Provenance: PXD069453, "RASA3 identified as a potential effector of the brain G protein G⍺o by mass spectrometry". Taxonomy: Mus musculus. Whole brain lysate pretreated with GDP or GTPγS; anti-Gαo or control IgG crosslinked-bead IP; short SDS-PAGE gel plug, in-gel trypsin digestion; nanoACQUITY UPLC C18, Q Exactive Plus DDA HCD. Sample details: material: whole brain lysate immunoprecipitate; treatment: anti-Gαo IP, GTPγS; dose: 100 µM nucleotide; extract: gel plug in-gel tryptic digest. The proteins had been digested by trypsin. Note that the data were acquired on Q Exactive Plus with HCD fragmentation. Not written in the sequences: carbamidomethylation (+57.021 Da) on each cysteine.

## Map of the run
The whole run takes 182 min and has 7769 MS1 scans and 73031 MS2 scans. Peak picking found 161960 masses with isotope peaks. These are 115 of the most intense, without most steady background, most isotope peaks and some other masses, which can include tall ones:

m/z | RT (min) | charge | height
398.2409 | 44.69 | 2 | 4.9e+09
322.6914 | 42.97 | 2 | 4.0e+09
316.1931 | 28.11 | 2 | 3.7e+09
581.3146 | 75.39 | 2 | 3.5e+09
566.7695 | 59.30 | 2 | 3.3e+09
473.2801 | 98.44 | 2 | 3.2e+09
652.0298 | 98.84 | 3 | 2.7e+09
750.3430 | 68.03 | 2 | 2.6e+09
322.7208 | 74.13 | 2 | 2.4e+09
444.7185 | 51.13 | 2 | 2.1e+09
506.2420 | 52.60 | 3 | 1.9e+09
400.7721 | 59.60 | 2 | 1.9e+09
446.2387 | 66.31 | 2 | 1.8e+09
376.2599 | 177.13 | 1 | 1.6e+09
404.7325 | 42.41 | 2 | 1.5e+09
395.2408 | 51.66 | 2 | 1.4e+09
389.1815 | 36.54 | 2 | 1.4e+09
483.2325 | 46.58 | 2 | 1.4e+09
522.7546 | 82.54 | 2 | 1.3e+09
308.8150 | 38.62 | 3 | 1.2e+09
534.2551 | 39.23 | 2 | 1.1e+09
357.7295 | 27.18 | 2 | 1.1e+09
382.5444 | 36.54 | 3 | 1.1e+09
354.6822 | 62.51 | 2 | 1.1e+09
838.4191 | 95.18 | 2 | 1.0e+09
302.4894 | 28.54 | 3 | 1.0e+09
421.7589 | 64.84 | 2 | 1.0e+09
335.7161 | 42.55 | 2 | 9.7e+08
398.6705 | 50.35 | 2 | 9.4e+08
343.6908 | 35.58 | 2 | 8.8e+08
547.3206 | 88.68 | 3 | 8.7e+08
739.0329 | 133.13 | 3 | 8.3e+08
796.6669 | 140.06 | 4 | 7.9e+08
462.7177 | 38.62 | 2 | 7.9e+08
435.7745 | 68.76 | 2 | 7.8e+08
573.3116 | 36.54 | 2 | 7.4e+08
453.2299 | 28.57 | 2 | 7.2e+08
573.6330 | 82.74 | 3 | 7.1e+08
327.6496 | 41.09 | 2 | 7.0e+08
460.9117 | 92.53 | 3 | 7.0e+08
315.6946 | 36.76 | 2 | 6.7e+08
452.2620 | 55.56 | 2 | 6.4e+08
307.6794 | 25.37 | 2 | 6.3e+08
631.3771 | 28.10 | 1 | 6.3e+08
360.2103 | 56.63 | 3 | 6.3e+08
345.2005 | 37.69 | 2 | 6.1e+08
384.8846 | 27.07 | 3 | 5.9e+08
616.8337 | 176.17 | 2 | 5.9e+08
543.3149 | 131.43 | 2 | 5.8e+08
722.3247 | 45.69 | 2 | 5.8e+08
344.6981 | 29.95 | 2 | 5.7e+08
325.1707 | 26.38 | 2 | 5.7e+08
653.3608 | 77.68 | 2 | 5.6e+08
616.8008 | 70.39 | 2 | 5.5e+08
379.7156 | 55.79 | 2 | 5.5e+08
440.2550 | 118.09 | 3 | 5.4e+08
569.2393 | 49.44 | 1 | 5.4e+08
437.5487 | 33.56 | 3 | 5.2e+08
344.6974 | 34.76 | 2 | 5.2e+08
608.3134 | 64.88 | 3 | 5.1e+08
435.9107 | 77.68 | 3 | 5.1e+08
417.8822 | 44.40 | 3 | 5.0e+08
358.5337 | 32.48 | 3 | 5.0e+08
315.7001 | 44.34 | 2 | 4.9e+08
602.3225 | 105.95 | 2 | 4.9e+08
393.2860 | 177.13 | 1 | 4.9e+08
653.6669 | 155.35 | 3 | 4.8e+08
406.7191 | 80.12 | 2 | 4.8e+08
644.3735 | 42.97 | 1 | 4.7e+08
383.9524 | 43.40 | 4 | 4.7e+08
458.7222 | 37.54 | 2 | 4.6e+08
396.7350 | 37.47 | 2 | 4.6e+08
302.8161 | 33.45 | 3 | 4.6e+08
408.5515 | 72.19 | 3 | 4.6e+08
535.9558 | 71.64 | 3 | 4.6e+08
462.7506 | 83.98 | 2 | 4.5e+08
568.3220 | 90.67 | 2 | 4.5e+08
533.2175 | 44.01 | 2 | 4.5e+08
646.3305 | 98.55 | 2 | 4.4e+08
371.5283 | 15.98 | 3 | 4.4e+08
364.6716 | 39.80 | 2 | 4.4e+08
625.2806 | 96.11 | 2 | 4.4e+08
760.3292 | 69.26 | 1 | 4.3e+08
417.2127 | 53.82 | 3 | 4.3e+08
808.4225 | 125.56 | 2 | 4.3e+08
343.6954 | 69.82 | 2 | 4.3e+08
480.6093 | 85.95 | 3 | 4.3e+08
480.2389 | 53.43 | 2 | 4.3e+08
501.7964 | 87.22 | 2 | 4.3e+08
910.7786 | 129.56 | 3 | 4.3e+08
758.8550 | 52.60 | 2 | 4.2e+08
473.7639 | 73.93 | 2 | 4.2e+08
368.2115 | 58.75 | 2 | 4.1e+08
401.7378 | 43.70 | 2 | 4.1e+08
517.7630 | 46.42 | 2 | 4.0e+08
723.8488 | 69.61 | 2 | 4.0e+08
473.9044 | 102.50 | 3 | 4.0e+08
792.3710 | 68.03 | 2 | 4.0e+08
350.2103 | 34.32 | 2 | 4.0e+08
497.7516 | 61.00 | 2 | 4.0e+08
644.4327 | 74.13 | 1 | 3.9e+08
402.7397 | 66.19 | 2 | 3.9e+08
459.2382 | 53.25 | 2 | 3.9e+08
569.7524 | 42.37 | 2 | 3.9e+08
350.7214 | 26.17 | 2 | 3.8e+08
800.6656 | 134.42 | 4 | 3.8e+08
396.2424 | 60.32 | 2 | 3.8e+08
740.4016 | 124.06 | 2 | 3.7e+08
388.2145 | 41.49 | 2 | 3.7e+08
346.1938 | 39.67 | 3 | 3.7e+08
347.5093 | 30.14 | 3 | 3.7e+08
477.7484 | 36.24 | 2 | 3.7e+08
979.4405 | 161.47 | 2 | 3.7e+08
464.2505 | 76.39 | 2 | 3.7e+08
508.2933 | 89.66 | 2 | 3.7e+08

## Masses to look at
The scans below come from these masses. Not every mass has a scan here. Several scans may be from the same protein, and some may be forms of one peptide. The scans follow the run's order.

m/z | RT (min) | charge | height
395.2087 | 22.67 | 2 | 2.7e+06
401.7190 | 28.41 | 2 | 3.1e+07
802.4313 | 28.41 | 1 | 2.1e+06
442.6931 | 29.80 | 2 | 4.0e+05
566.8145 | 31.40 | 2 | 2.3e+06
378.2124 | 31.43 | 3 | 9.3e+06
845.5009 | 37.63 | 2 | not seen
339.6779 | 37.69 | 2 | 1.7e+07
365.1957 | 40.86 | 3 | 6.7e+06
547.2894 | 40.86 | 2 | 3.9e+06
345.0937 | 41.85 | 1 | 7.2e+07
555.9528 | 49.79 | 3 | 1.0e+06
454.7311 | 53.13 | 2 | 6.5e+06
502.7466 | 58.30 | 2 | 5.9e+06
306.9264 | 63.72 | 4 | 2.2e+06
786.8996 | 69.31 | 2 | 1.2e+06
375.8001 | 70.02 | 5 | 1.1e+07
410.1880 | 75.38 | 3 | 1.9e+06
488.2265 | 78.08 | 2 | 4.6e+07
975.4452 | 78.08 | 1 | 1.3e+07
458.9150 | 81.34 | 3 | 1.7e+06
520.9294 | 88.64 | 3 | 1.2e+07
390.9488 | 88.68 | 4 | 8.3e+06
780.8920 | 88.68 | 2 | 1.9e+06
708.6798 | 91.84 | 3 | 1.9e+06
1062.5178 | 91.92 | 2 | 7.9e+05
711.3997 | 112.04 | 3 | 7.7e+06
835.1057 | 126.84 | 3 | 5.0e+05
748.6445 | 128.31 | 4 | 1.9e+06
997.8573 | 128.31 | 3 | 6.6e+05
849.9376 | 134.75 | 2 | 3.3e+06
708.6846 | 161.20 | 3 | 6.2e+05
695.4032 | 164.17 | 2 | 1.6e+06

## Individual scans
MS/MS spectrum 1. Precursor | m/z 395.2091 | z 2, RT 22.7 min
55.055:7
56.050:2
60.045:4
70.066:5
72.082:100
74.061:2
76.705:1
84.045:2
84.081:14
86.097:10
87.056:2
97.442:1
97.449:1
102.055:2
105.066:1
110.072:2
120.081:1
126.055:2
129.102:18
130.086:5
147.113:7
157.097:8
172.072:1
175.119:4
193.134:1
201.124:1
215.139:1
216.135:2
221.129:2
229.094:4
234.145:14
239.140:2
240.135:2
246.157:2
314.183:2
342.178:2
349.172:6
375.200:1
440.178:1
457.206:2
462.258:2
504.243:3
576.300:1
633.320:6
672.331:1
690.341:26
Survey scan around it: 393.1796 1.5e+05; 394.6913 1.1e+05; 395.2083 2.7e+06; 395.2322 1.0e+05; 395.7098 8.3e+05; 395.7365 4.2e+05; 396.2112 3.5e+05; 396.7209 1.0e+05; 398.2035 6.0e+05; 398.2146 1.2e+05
What each peak is: 147.113 = y1 +K, 234.145 = y2 +S, 349.172 = y3 +D, 462.258 = y4 +L, 576.300 = y5 +N, 633.320 = y6 +G, 690.341 = y7 +G, 157.097 = b2 +VG, 130.086 = y1-NH3, 216.135 = y2-H2O, 672.331 = y7-H2O, 129.102 = a2, 172.072 = internal GN, 229.094 = internal GGN, 342.178 = internal GGNL, 60.045 = S immonium, 72.082 = V immonium, 84.081 = K-NH3 immonium, 86.097 = L/I immonium, 87.056 = N immonium
ID: VGGNLDSK [0.99]
From: Glutamate receptor 2 (Gria2, P23819) (or a close relative)

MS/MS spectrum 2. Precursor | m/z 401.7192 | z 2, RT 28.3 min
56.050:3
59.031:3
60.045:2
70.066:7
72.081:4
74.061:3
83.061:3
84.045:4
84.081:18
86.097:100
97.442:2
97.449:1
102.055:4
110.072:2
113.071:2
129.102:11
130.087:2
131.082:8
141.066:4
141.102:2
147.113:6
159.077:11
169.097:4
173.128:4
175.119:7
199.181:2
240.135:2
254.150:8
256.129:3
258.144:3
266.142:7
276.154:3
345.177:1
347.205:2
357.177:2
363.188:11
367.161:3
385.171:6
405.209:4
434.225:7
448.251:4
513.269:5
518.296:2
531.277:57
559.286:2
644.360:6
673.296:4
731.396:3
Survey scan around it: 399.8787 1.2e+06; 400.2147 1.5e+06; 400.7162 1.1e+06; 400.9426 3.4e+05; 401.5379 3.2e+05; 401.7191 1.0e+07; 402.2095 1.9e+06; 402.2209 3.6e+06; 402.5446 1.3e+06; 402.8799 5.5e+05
What each peak is: 147.113 = y1 +K, 276.154 = y2 +E, 363.188 = y3 +S, 434.225 = y4 +A, 531.277 = y5 +P, 266.142 = y5^2, 644.360 = y6 +L, 731.396 = y7 +S, 159.077 = b2 +AS, 129.102 = y1-H2O, 130.087 = y1-NH3, 258.144 = y2-H2O, 345.177 = y3-H2O, 513.269 = y5-H2O, 141.066 = b2-H2O, 254.150 = b3-H2O, 131.082 = a2, 141.102 = internal PA-CO, 169.097 = internal PA, 256.129 = internal PAS, 385.171 = internal PASE, 60.045 = S immonium, 70.066 = P immonium, 84.045 = E-H2O immonium, 84.081 = K-NH3 immonium, 86.097 = L/I immonium, 102.055 = E immonium
ID: ASLPASEK [0.99]
From: G protein-regulated inducer of neurite outgrowth 1 (Gprin1, Q3UNH4)

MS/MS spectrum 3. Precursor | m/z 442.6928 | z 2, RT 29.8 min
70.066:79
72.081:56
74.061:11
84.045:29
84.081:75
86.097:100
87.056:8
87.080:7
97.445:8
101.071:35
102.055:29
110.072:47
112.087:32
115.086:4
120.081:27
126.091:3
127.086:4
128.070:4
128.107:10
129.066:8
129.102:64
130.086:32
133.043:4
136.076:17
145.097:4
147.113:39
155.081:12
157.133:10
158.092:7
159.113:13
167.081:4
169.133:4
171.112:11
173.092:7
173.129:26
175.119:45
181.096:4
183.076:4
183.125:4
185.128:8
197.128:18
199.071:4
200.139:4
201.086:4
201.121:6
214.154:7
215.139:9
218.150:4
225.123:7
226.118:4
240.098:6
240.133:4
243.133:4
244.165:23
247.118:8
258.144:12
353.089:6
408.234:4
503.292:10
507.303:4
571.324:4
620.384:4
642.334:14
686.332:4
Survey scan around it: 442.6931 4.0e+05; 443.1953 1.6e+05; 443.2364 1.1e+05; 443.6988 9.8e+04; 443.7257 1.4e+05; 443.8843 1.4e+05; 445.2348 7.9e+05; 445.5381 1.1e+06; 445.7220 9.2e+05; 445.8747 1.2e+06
What each peak is: nothing assigned
ID: none found

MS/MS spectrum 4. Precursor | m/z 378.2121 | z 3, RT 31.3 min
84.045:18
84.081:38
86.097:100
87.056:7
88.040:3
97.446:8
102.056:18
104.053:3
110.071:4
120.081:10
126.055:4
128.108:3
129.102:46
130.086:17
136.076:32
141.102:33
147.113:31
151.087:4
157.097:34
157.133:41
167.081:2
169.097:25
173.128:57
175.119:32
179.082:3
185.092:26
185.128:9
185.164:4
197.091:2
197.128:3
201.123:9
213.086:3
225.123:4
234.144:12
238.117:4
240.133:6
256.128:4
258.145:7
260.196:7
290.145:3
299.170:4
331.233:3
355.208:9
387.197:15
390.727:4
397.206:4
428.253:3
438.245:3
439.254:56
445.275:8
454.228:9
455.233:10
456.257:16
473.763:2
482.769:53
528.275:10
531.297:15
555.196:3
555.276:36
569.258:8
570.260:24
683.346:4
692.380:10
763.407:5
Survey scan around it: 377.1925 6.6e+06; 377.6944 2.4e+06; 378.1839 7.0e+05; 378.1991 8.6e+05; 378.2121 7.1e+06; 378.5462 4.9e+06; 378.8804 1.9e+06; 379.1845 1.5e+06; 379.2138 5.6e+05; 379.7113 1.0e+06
What each peak is: 175.119 = y1 +R, 456.257 = y4 +PPS, 355.208 = y6^2 +PR, 390.727 = y7^2 +A, 439.254 = y8^2 +P, 482.769 = y9^2 +S, 531.297 = y10^2 +P, 169.097 = b2 +AP, 256.128 = b3 +S, 438.245 = y4-H2O, 692.380 = y6-NH3, 473.763 = y9-H2O^2, 151.087 = b2-H2O, 238.117 = b3-H2O, 141.102 = a2
ID: APSPAPRPPSR [0.99]
From: G protein-regulated inducer of neurite outgrowth 1 (Gprin1, Q3UNH4)

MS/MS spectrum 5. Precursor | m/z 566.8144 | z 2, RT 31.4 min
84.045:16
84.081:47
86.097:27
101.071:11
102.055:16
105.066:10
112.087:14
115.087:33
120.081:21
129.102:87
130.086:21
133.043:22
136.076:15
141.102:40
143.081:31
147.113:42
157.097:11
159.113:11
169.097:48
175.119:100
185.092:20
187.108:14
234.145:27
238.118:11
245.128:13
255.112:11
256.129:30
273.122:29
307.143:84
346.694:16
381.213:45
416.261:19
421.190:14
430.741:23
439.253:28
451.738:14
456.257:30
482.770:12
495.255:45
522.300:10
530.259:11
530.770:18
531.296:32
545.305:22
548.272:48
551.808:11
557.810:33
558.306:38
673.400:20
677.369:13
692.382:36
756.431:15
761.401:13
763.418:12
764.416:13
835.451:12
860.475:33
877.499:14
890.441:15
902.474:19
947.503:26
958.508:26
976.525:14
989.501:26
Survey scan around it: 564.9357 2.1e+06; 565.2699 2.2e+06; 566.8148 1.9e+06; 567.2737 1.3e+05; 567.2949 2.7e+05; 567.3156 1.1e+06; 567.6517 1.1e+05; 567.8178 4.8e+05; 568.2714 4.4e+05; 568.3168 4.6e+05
Same neutral mass as scan 4, in a different charge state and at about the same time. The peaks in common include that scan's b2, b3, y1, y4, y8^2, y9^2 and y10^2.
What each peak is: 175.119 = y1 +R, 456.257 = y4 +PPS, 877.499 = y8, 439.253 = y8^2, 482.770 = y9^2 +S, 531.296 = y10^2 +P, 169.097 = b2 +AP, 256.129 = b3 +S, 677.369 = b7, 958.508 = b10 +PPS, 692.382 = y6-NH3, 346.694 = y6-NH3^2, 763.418 = y7-NH3, 860.475 = y8-NH3, 430.741 = y8-NH3^2, 947.503 = y9-NH3, 238.118 = b3-H2O, 141.102 = a2, 557.810 = prec-H2O^2, 558.306 = prec-NH3^2, 112.087 = R-NH3 immonium
ID: APSPAPRPPSR [0.99]
From: G protein-regulated inducer of neurite outgrowth 1 (Gprin1, Q3UNH4)

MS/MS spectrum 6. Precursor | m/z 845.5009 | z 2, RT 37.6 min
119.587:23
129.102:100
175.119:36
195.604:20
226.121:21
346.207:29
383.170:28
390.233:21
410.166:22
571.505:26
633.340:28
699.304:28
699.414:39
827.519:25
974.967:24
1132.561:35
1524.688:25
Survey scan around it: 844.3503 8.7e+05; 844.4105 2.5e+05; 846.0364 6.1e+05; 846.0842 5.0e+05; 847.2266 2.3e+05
What each peak is: nothing assigned
ID: unidentified

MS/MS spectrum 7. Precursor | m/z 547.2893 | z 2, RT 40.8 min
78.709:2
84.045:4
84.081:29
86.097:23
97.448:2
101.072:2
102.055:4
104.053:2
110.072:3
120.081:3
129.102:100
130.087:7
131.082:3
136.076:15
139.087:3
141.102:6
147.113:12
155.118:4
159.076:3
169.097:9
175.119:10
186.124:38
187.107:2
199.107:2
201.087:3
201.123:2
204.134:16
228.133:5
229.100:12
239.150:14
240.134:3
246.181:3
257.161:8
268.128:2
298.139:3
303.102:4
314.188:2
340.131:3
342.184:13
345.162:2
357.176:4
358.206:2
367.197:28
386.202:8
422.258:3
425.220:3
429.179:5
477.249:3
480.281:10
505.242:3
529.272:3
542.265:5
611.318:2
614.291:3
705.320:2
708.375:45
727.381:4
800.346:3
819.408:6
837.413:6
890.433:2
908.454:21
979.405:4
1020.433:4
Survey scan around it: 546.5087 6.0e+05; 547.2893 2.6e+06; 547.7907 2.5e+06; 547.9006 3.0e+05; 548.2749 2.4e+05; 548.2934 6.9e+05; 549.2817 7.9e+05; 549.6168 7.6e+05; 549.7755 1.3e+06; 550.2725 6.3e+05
What each peak is: 147.113 = y1 +K, 204.134 = y2 +G, 367.197 = y3 +Y, 480.281 = y4 +I, 611.318 = y5 +M, 708.375 = y6 +P, 837.413 = y7 +E, 908.454 = y8 +A, 186.124 = b2 +GK, 257.161 = b3 +A, 386.202 = b4 +E, 614.291 = b6 +PM, 727.381 = b7 +I, 129.102 = y1-H2O, 130.087 = y1-NH3, 187.107 = y2-NH3, 819.408 = y7-H2O, 169.097 = b2-NH3, 239.150 = b3-H2O, 240.134 = b3-NH3, 358.206 = a4, 201.087 = internal AE, 229.100 = internal PM, 298.139 = internal AEP, 342.184 = internal PMI, 429.179 = internal AEPM, 84.045 = E-H2O immonium, 84.081 = K-NH3 immonium, 86.097 = L/I immonium, 102.055 = E immonium, 104.053 = M immonium, 136.076 = Y immonium
ID: GKAEPMIYGK [0.99]
From: G protein-regulated inducer of neurite outgrowth 1 (Gprin1, Q3UNH4)

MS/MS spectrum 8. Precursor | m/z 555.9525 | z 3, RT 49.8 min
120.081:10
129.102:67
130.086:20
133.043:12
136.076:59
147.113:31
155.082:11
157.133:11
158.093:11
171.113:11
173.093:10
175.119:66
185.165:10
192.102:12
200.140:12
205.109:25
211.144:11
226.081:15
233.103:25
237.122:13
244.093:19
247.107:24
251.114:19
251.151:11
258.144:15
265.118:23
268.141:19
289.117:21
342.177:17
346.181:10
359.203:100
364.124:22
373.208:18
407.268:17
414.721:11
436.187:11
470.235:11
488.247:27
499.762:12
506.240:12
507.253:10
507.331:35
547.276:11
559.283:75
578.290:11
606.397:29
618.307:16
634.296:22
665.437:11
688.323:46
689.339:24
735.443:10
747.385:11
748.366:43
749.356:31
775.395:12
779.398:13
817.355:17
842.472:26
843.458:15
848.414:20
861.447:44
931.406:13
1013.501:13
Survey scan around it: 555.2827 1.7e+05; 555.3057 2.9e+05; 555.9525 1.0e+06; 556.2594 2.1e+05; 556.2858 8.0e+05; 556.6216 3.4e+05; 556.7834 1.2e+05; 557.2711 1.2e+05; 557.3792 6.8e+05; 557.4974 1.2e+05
What each peak is: 175.119 = y1 +R, 359.203 = y3 +PS, 488.247 = y4 +E, 559.283 = y5 +A, 688.323 = y6 +E, 817.355 = y7 +E, 931.406 = y8 +N, 200.140 = b2 +KA, 507.331 = b5 +PPL, 606.397 = b6 +V, 735.443 = b7 +E, 158.093 = y1-NH3, 342.177 = y3-NH3, 470.235 = y4-H2O, 407.268 = internal PPLV
ID: KAPPLVENEEAEPSR [0.99]
From: PDZ domain-containing protein GIPC1 (Gipc1, Q9Z0G0)

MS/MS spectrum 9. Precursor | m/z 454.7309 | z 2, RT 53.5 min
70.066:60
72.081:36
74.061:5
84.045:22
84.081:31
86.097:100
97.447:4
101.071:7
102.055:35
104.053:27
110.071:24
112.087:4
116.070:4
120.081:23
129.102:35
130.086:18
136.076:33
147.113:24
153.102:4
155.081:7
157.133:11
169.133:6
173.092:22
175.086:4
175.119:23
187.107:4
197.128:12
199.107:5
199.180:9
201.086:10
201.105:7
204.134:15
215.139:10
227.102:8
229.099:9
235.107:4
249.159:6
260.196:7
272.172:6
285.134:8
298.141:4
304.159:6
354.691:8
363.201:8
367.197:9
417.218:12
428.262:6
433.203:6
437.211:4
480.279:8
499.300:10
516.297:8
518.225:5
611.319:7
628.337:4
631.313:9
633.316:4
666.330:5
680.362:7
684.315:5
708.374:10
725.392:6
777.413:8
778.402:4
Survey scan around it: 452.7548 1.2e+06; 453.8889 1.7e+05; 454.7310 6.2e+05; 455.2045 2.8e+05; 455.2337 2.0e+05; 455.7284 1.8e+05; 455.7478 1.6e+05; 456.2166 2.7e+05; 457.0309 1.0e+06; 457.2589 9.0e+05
Relative to scan 7, the neutral mass is about 185.12 Da lighter. Shared peaks include that scan's y1, y2, y3, y4, y5 and y6. Shifted by that mass: scan 7's b4 to 201.086 (b2 here).
What each peak is: 147.113 = y1 +K, 204.134 = y2 +G, 367.197 = y3 +Y, 480.279 = y4 +I, 611.319 = y5 +M, 708.374 = y6 +P, 354.691 = y6^2, 201.086 = b2 +AE, 298.141 = b3 +P, 129.102 = y1-H2O, 130.086 = y1-NH3, 187.107 = y2-NH3, 173.092 = a2, 199.107 = internal EP-CO, 201.105 = internal PM-CO, 227.102 = internal EP, 229.099 = internal PM, 70.066 = P immonium, 84.045 = E-H2O immonium, 84.081 = K-NH3 immonium, 86.097 = L/I immonium, 102.055 = E immonium, 104.053 = M immonium, 136.076 = Y immonium
ID: AEPMIYGK [0.99]
From: G protein-regulated inducer of neurite outgrowth 1 (Gprin1, Q3UNH4)

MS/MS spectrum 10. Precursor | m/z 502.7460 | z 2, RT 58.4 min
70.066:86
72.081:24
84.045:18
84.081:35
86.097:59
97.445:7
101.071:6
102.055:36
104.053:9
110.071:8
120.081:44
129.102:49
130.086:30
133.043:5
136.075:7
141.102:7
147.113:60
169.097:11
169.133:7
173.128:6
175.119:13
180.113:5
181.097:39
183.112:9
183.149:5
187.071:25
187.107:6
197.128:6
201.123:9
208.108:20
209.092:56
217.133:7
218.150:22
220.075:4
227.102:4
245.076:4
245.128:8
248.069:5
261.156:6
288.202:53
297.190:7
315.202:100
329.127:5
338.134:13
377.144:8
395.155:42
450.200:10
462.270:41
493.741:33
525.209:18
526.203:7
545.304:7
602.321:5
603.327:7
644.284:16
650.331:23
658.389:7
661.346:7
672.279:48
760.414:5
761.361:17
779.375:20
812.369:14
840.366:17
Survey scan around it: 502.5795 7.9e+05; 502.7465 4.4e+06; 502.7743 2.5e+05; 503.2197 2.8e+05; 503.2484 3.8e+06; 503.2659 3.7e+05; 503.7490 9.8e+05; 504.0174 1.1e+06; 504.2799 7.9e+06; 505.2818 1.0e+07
What each peak is: 147.113 = y1 +K, 218.150 = y2 +A, 315.202 = y3 +P, 462.270 = y4 +F, 650.331 = y6 +GM, 779.375 = y7 +E, 129.102 = y1-H2O, 130.086 = y1-NH3, 201.123 = y2-NH3, 297.190 = y3-H2O, 761.361 = y7-H2O, 208.108 = b2-H2O, 209.092 = b2-NH3, 338.134 = b3-NH3, 395.155 = b4-NH3, 525.209 = b5-H2O, 672.279 = b6-H2O, 840.366 = b8-H2O, 101.071 = a1, 493.741 = prec-H2O^2, 141.102 = internal PA-CO, 169.097 = internal PA, 187.071 = internal EG, 217.133 = internal FP-CO, 227.102 = internal PE, 245.128 = internal FP, 70.066 = P immonium, 84.045 = E-H2O immonium, 84.081 = K-NH3 immonium, 102.055 = E immonium, 104.053 = M immonium, 120.081 = F immonium
ID: QPEGMFPAK [0.99]
From: G protein-regulated inducer of neurite outgrowth 1 (Gprin1, Q3UNH4)

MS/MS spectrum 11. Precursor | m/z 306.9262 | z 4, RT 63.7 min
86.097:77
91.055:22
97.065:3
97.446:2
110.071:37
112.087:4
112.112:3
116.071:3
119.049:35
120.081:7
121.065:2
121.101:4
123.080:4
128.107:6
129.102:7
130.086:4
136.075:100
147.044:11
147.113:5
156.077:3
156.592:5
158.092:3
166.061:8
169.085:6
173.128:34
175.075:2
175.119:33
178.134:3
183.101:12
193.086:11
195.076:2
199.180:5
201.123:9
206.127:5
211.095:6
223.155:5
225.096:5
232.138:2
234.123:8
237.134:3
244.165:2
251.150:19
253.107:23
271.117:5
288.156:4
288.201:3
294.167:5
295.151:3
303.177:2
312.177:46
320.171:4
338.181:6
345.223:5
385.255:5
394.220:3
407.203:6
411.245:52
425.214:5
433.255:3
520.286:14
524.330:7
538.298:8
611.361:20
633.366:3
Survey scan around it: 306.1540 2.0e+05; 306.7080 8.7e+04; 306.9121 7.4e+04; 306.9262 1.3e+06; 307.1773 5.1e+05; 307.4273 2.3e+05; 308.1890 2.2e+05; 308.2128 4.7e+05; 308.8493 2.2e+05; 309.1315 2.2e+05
What each peak is: 175.119 = y1 +R, 312.177 = y2 +H, 156.592 = y2^2, 411.245 = y3 +V, 206.127 = y3^2, 524.330 = y4 +I, 611.361 = y5 +S, 158.092 = y1-NH3, 294.167 = y2-H2O, 295.151 = y2-NH3, 394.220 = y3-NH3, 173.128 = internal SL-CO, 201.123 = internal SL, 223.155 = internal LH-CO, 225.096 = internal HS, 237.134 = internal VH, 251.150 = internal LH, 288.156 = internal SLS, 320.171 = internal LHS-H2O, 338.181 = internal LHS, 425.214 = internal HSLS, 86.097 = L/I immonium, 110.071 = H immonium, 112.087 = R-NH3 immonium, 136.075 = Y immonium
ID: YLHSLSIVHR [0.99]
From: Serine/threonine-protein kinase DCLK2 (Dclk2, Q6PGN3)

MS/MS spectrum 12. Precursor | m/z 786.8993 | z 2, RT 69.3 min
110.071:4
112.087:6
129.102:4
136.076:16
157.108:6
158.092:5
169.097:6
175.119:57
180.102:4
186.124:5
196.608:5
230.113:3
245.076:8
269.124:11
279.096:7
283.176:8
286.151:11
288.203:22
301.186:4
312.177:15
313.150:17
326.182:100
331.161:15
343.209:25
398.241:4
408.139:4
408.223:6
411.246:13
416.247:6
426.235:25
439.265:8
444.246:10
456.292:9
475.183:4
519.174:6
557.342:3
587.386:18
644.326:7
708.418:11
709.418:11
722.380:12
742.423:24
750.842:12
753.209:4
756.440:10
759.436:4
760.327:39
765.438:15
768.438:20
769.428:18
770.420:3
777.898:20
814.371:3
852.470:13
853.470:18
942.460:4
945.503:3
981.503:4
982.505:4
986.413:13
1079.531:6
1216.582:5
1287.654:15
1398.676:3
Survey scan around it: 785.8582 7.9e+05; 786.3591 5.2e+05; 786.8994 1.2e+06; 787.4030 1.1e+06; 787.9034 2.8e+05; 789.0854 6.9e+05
What each peak is: 175.119 = y1 +R, 288.203 = y2 +L, 587.386 = y5 +LVS, 759.436 = y7 +GD, 945.503 = y9 +GE, 1287.654 = y13, 644.326 = y13^2, 722.380 = y14^2 +R, 286.151 = b2 +ER, 814.371 = b8, 986.413 = b10 +GD, 1398.676 = b14, 157.108 = y1-H2O, 158.092 = y1-NH3, 456.292 = y4-H2O, 269.124 = b2-NH3, 777.898 = prec-H2O^2, 112.087 = R-NH3 immonium
ID: ERPGSTGEGDLVSLR [0.99]
From: G protein-regulated inducer of neurite outgrowth 1 (Gprin1, Q3UNH4)

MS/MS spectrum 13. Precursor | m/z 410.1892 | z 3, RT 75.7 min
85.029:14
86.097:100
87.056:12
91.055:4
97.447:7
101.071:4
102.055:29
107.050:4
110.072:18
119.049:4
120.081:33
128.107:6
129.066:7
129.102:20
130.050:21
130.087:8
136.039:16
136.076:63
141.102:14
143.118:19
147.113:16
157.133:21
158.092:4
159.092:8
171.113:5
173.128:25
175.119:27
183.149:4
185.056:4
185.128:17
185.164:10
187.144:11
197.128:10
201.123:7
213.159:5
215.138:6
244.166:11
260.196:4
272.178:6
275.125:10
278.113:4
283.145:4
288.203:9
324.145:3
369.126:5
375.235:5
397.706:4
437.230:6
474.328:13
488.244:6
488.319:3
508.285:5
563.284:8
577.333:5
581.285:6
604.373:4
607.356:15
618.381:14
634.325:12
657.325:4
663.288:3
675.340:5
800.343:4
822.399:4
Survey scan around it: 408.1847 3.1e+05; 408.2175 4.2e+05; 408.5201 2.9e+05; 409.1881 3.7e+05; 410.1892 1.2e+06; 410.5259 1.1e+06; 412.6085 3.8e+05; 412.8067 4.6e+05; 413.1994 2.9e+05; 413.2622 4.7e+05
What each peak is: nothing assigned
ID: no reliable match

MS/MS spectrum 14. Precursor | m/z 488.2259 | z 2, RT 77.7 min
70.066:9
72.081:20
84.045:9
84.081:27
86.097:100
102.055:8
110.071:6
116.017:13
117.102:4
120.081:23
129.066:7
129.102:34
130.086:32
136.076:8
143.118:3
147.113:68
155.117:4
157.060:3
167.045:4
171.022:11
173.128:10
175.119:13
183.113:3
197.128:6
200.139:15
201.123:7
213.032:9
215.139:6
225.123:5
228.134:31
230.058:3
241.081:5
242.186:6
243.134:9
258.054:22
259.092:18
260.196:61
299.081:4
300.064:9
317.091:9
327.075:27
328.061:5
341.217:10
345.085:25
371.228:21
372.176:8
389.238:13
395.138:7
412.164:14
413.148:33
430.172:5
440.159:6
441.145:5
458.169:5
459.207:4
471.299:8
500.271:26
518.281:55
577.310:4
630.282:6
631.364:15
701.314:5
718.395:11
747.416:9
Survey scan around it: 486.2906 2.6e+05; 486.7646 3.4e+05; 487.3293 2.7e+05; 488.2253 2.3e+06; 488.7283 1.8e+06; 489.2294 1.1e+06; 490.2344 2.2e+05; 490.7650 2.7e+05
What each peak is: 147.113 = y1 +K, 260.196 = y2 +L, 389.238 = y3 +E, 518.281 = y4 +E, 458.169 = b4, 129.102 = y1-H2O, 130.086 = y1-NH3, 242.186 = y2-H2O, 371.228 = y3-H2O, 500.271 = y4-H2O, 440.159 = b4-H2O, 441.145 = b4-NH3, 430.172 = a4, 215.139 = internal EL-CO, 225.123 = internal EL-H2O, 241.081 = internal EE-H2O, 243.134 = internal EL, 259.092 = internal EE, 372.176 = internal EEL, 70.066 = P immonium, 84.045 = E-H2O immonium, 84.081 = K-NH3 immonium, 86.097 = L/I immonium, 102.055 = E immonium
ID: MPDNEELK [0.90]
From: Zinc finger and SCAN domain-containing protein 10 (Zscan10, Q3URR7)

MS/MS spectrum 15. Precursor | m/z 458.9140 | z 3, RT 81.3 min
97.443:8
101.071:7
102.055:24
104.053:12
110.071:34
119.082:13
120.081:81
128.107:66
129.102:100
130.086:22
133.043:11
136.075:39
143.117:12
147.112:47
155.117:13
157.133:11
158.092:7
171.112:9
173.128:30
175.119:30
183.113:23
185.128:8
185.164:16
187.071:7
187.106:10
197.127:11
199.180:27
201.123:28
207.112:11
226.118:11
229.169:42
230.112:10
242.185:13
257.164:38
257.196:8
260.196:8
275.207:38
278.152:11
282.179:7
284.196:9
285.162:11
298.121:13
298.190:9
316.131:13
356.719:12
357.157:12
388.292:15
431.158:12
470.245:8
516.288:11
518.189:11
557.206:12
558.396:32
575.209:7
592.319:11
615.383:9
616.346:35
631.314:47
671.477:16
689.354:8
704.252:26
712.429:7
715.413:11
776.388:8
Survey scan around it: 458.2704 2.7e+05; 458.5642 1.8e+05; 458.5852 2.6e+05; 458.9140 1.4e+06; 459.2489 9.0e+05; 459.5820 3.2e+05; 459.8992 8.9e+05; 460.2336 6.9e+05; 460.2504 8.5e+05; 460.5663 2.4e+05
What each peak is: 147.112 = y1 +K, 275.207 = y2 +K, 388.292 = y3 +I, 558.396 = y5 +VA, 671.477 = y6 +L, 316.131 = b2 +[Acetyl]-LC, 431.158 = b3 +D, 518.189 = b4 +S, 575.209 = b5 +G, 704.252 = b6 +E, 129.102 = y1-H2O, 130.086 = y1-NH3, 257.196 = y2-H2O, 298.121 = b2-H2O, 557.206 = b5-H2O, 128.107 = a1, 284.196 = internal LVA, 102.055 = E immonium, 133.043 = C(cam) immonium
ID: [Acetyl]-LCDSGELVAIKK [0.90]
From: Glycogen synthase kinase-3 beta (Gsk3b, Q9WV60)

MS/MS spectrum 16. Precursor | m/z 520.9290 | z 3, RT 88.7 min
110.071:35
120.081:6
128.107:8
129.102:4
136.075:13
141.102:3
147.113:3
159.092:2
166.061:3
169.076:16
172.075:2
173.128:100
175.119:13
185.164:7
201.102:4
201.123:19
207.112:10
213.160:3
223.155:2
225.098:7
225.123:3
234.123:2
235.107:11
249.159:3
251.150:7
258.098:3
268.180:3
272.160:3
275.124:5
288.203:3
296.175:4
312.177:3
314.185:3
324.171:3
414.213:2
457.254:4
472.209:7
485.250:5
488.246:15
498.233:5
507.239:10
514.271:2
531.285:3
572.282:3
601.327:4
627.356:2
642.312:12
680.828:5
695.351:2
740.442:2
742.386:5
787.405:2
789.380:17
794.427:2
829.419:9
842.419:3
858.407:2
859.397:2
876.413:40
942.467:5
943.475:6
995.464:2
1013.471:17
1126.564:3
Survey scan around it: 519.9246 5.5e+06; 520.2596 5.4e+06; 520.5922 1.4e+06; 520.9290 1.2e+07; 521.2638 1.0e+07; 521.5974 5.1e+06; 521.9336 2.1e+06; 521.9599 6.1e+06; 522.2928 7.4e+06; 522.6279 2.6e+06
What each peak is: 175.119 = y1 +R, 312.177 = y2 +H, 472.209 = y3 +C, 642.312 = y5 +GI, 789.380 = y6 +F, 876.413 = y7 +S, 1013.471 = y8 +H, 507.239 = y8^2, 1126.564 = y9 +I, 680.828 = y11^2 +AY, 201.123 = b2 +SL, 272.160 = b3 +A, 858.407 = y7-H2O, 995.464 = y8-H2O, 498.233 = y8-H2O^2, 173.128 = a2, 207.112 = internal AY-CO, 223.155 = internal IH-CO, 225.098 = internal HS, 235.107 = internal AY, 251.150 = internal IH, 414.213 = internal YIH, 485.250 = internal AYIH, 110.071 = H immonium, 120.081 = F immonium, 136.075 = Y immonium
ID: SLAYIHSFGICHR [0.99]
From: Glycogen synthase kinase-3 beta (Gsk3b, Q9WV60)

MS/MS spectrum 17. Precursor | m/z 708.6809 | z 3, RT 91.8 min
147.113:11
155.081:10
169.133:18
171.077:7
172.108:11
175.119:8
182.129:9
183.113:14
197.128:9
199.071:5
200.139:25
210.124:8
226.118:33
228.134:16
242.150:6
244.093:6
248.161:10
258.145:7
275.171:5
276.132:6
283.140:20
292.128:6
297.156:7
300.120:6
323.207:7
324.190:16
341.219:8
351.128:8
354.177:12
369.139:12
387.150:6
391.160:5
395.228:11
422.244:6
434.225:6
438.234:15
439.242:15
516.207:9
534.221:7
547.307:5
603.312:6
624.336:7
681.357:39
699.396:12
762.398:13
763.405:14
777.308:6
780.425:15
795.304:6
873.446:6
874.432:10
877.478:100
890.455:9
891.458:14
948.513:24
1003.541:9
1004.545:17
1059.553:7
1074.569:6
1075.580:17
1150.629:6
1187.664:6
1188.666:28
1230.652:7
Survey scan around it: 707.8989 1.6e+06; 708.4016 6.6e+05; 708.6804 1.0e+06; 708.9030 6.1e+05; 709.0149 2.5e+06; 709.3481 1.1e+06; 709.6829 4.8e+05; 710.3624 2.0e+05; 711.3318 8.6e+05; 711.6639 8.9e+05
What each peak is: 147.113 = y1 +K, 275.171 = y2 +Q, 438.234 = y3 +Y, 624.336 = y5 +SV, 681.357 = y6 +G, 780.425 = y7 +V, 877.478 = y8 +P, 439.242 = y8^2, 948.513 = y9 +A, 1230.652 = y12 +GPQ, 258.145 = y2-NH3, 763.405 = y7-NH3, 1059.553 = y10-NH3, 199.071 = b2-H2O, 300.120 = b3-H2O, 387.150 = b4-H2O, 534.221 = b5-H2O, 777.308 = b7-H2O, 283.140 = internal GPQ, 297.156 = internal PQA, 354.177 = internal GPQA, 391.160 = internal FQD, 603.312 = internal PVGSVY
ID: ESTSFQDVGPQAPVGSVYQK [0.99]
From: Drebrin-like protein (Dbnl, Q62418)

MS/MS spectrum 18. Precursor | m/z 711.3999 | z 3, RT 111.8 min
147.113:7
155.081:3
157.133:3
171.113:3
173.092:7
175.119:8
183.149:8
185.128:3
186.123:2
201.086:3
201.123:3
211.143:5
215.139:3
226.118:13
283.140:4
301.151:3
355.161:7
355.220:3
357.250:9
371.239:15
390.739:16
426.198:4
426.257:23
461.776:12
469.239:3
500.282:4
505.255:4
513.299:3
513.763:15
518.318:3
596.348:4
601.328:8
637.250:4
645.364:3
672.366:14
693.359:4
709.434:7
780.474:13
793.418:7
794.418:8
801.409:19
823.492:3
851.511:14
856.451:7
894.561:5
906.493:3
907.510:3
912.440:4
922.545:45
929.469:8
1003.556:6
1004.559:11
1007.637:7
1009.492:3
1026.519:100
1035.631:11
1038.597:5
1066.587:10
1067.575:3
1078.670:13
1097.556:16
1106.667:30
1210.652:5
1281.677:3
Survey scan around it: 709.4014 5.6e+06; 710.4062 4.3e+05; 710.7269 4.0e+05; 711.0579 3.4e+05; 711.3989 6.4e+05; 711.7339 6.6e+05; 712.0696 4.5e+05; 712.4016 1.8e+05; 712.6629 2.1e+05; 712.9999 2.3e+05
What each peak is: 175.119 = y1 +R, 371.239 = y3 +PV, 186.123 = y3^2, 500.282 = y4 +E, 601.328 = y5 +T, 672.366 = y6 +A, 801.409 = y7 +E, 929.469 = y8 +Q, 1026.519 = y9 +P, 513.763 = y9^2, 1097.556 = y10 +A, 1281.677 = y12 +AL, 596.348 = b6, 709.434 = b7 +L, 355.220 = b7^2, 780.474 = b8 +A, 390.739 = b8^2, 851.511 = b9 +A, 426.257 = b9^2, 922.545 = b10 +A, 461.776 = b10^2, 1035.631 = b11 +L, 518.318 = b11^2, 1106.667 = b12 +A, 912.440 = y8-NH3, 1009.492 = y9-NH3, 505.255 = y9-NH3^2, 1007.637 = a11, 1078.670 = a12, 1066.587 = prec^2, 155.081 = internal PG, 157.133 = internal LA-CO, 173.092 = internal AT, 185.128 = internal LA, 201.086 = internal EA, 226.118 = internal PQ, 355.161 = internal PQE, 426.198 = internal APQE
ID: VRPGSVLAAALAPQEATEPVR [0.99]
From: G protein-regulated inducer of neurite outgrowth 1 (Gprin1, Q3UNH4)

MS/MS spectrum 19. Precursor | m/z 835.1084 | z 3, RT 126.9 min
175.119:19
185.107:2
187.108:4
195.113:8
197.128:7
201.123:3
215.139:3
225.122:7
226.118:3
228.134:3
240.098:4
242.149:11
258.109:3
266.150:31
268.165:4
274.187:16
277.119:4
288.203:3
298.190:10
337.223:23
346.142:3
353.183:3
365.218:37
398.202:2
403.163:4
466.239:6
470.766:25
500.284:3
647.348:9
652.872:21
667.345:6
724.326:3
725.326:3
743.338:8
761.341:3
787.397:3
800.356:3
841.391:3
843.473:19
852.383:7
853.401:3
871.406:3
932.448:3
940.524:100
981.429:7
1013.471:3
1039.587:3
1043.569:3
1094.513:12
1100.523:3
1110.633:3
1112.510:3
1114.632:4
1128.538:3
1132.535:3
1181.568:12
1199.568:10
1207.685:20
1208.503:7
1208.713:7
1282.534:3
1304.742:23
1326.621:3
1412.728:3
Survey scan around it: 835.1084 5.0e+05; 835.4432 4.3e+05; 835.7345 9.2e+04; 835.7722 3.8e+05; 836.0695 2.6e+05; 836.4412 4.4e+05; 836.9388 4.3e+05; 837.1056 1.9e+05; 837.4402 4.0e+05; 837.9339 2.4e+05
What each peak is: 175.119 = y1 +R, 274.187 = y2 +V, 500.284 = y4 +PE, 647.348 = y5 +F, 843.473 = y7 +PV, 940.524 = y8 +P, 470.766 = y8^2, 1039.587 = y9 +V, 1110.633 = y10 +A, 1207.685 = y11 +P, 1304.742 = y12 +P, 652.872 = y12^2, 187.108 = b2 +SV, 761.341 = b8, 1128.538 = b12, 1199.568 = b13 +A, 398.202 = b5-H2O, 743.338 = b8-H2O, 1181.568 = b13-H2O, 195.113 = internal PP, 197.128 = internal VP, 226.118 = internal PQ, 266.150 = internal APP, 268.165 = internal PAV, 346.142 = internal PM[Oxidation]T, 365.218 = internal PPAV, 403.163 = internal TGPM[Oxidation], 667.345 = internal PPVFPE
ID: SVATGPM[Oxidation]TPQAAAPPAVPPVFPEVR [0.99]
From: G protein-regulated inducer of neurite outgrowth 1 (Gprin1, Q3UNH4)

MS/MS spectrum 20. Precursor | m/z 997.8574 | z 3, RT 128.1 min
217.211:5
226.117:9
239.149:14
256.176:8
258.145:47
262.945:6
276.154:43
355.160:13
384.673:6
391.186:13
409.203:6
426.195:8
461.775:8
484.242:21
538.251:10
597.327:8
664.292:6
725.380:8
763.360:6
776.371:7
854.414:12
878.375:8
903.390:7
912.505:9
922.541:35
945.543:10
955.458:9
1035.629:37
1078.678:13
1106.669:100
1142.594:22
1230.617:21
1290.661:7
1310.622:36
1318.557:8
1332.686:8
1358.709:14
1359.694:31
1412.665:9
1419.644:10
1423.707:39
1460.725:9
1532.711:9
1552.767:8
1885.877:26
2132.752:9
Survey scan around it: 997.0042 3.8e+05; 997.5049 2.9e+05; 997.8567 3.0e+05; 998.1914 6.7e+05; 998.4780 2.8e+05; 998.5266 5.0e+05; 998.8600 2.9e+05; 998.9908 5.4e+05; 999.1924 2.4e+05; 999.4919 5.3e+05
Against scan 18, the neutral mass is about 859.37 Da heavier. Shared peaks include scan 18's b10, b10^2, b11 and b12. Shifted by that mass: that scan's y3 to 1230.617 (y10 here), y5 to 1460.725 (y12 here), y9 to 1885.877 (y16 here).
What each peak is: 276.154 = y2 +EK, 391.186 = y3 +D, 664.292 = y5 +SW, 763.360 = y6 +V, 878.375 = y7 +D, 1230.617 = y10 +PVR, 1460.725 = y12 +TE, 1885.877 = y16, 256.176 = b2 +VR, 922.541 = b10, 461.775 = b10^2, 1035.629 = b11 +L, 1106.669 = b12 +A, 1358.709 = b26^2, 258.145 = y2-H2O, 1359.694 = y26-H2O^2, 239.149 = b2-NH3, 1078.678 = a12, 226.117 = internal PQ, 355.160 = internal PQE, 426.195 = internal APQE
ID: VRPGSVLAAALAPQEATEPVRDVSWDEK [0.90]
From: G protein-regulated inducer of neurite outgrowth 1 (Gprin1, Q3UNH4)

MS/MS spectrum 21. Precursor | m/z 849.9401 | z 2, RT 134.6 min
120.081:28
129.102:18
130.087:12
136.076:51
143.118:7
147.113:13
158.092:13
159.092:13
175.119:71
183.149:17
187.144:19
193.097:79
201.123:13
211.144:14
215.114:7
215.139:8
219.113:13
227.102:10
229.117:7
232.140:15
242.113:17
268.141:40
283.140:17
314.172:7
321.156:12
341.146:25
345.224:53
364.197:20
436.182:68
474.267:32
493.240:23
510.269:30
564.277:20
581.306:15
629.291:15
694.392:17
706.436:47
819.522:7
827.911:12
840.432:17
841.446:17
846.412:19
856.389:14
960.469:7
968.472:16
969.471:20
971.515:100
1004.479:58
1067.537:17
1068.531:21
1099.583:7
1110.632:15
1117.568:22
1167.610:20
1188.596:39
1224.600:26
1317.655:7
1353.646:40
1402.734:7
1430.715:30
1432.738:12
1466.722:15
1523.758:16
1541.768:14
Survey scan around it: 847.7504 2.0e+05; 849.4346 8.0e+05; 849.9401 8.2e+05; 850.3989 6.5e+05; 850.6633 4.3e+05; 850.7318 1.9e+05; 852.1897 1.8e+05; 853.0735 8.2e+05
What each peak is: 175.119 = y1 +R, 232.140 = y2 +G, 345.224 = y3 +I, 474.267 = y4 +E, 1188.596 = y10, 1068.531 = b10, 1224.600 = b11 +R, 1353.646 = b12 +E, 1466.722 = b13 +I, 1523.758 = b14 +G, 158.092 = y1-NH3, 215.114 = y2-NH3, 493.240 = y8-H2O^2, 840.432 = prec-H2O^2, 341.146 = internal GEPG
ID: IIGEPGKDEEREIGR via the M+1 peak [0.45]; else something unlisted [0.55]
From: Rho GTPase-activating protein 30 (Arhgap30, Q640N3), if the peptide is right

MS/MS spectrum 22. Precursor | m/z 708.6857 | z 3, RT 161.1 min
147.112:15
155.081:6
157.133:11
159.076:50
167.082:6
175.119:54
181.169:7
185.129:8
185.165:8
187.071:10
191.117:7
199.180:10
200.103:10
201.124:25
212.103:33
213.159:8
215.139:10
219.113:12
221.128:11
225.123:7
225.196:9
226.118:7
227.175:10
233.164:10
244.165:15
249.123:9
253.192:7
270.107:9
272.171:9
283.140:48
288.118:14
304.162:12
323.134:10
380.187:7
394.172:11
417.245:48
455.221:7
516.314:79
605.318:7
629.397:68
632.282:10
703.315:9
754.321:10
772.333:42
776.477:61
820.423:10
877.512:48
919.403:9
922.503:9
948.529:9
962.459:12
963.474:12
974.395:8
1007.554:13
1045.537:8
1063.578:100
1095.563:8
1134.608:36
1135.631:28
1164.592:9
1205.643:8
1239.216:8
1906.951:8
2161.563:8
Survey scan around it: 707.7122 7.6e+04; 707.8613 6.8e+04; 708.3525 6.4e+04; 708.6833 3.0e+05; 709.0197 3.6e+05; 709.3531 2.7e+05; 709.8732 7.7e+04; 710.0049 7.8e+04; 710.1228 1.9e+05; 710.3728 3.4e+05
What each peak is: 175.119 = y1 +R, 304.162 = y2 +E, 417.245 = y3 +L, 516.314 = y4 +V, 629.397 = y5 +L, 877.512 = y7 +TF, 1063.578 = y9 +GE, 1134.608 = y10 +A, 1205.643 = y11 +A, 159.076 = b2 +SA, 288.118 = b3 +E, 772.333 = b8, 919.403 = b9 +F, 270.107 = b3-H2O, 754.321 = b8-H2O, 185.165 = internal LV-CO, 187.071 = internal GE, 191.117 = internal AF-CO, 200.103 = internal AAG, 212.103 = internal PN, 213.159 = internal LV, 219.113 = internal AF, 221.128 = internal TF-CO, 249.123 = internal TF, 283.140 = internal PNA, 632.282 = internal PNAMAF
ID: SAEPNAMAFAAGETFLVLER [0.99]
From: NCK-interacting protein with SH3 domain (Nckipsd, Q9ESJ4)

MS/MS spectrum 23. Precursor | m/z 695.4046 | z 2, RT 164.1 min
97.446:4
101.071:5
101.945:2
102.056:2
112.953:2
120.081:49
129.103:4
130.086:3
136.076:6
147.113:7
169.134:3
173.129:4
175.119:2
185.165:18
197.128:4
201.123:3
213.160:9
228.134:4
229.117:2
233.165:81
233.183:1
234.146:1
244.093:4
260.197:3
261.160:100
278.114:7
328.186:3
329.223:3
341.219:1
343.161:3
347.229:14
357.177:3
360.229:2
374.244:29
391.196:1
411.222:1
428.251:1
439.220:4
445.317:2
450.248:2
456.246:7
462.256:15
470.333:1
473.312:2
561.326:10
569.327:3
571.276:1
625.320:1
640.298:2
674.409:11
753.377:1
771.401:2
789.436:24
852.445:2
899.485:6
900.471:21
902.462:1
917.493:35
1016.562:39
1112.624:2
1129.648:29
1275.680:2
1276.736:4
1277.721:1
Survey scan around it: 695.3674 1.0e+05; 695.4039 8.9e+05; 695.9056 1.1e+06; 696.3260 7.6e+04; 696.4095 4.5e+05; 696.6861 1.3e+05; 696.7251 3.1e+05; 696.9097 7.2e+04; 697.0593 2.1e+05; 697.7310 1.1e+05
What each peak is: 147.113 = y1 +K, 260.197 = y2 +L, 347.229 = y3 +S, 462.256 = y4 +D, 561.326 = y5 +V, 674.409 = y6 +L, 789.436 = y7 +D, 917.493 = y8 +Q, 1016.562 = y9 +V, 1129.648 = y10 +L, 261.160 = b2 +LF, 374.244 = b3 +L, 473.312 = b4 +V, 129.103 = y1-H2O, 130.086 = y1-NH3, 899.485 = y8-H2O, 900.471 = y8-NH3, 450.248 = y8-H2O^2, 1112.624 = y10-NH3, 233.165 = a2, 445.317 = a4, 173.129 = internal SL-CO, 185.165 = internal LV-CO, 201.123 = internal SL, 213.160 = internal LV, 228.134 = internal VQ, 229.117 = internal DL, 244.093 = internal QD, 328.186 = internal DLV, 341.219 = internal LVQ, 343.161 = internal VQD, 357.177 = internal QDL, 360.229 = internal FLV, 456.246 = internal LVQD, 101.071 = Q immonium, 120.081 = F immonium
ID: LFLVQDLVDSLK [0.99]
From: Reticulon-1 (Rtn1, Q8K0T0)

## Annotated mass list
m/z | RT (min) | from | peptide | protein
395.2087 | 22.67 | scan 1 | VGGNLDSK | Gria2 (or a close relative)
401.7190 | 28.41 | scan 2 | ASLPASEK | Gprin1
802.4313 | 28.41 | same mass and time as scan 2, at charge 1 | ASLPASEK | Gprin1
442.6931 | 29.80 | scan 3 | unassigned | -
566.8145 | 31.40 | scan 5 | APSPAPRPPSR | Gprin1
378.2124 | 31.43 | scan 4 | APSPAPRPPSR | Gprin1
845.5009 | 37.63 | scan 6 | unassigned | -
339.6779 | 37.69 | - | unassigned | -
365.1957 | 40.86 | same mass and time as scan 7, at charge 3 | GKAEPMIYGK | Gprin1
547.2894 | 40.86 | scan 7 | GKAEPMIYGK | Gprin1
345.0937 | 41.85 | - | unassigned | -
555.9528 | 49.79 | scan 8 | KAPPLVENEEAEPSR | Gipc1
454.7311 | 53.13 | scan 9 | AEPMIYGK | Gprin1
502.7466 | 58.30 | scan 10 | QPEGMFPAK | Gprin1
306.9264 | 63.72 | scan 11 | YLHSLSIVHR | Dclk2
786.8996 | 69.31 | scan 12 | ERPGSTGEGDLVSLR | Gprin1
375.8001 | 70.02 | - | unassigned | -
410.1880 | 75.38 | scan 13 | unassigned | -
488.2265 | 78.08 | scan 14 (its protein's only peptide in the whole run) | MPDNEELK | Zscan10 (rests on one peptide)
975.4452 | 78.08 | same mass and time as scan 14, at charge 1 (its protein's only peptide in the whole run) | MPDNEELK | Zscan10 (rests on one peptide)
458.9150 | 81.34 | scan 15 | [Acetyl]-LCDSGELVAIKK | Gsk3b
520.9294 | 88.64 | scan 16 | SLAYIHSFGICHR | Gsk3b
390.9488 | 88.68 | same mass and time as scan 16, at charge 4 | SLAYIHSFGICHR | Gsk3b
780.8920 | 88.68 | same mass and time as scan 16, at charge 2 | SLAYIHSFGICHR | Gsk3b
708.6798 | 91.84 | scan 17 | ESTSFQDVGPQAPVGSVYQK | Dbnl
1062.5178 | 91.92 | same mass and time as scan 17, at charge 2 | ESTSFQDVGPQAPVGSVYQK | Dbnl
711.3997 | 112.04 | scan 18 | VRPGSVLAAALAPQEATEPVR | Gprin1
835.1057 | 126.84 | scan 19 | SVATGPM[Oxidation]TPQAAAPPAVPPVFPEVR | Gprin1
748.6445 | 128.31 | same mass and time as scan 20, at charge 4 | VRPGSVLAAALAPQEATEPVRDVSWDEK | Gprin1
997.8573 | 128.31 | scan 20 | VRPGSVLAAALAPQEATEPVRDVSWDEK | Gprin1
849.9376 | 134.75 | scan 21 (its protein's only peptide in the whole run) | IIGEPGKDEEREIGR via the M+1 peak (only a guess) | Arhgap30, if the peptide is right (rests on one peptide)
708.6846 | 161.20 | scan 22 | SAEPNAMAFAAGETFLVLER | Nckipsd
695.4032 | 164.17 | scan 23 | LFLVQDLVDSLK | Rtn1

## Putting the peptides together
- Scans 2, 4, 5, 7, 9, 10, 12, 18, 19 and 20: 9 peptides of G protein-regulated inducer of neurite outgrowth 1 (Gprin1, Q3UNH4). These scans cover residues 136-145, 215-229, 334-342, 467-474, 762-772 and 788-840 of its 932 residues.
- Scans 15 and 16: 2 peptides of Glycogen synthase kinase-3 beta (Gsk3b, Q9WV60). These scans cover residues 75-86 and 168-180 of its 420 residues.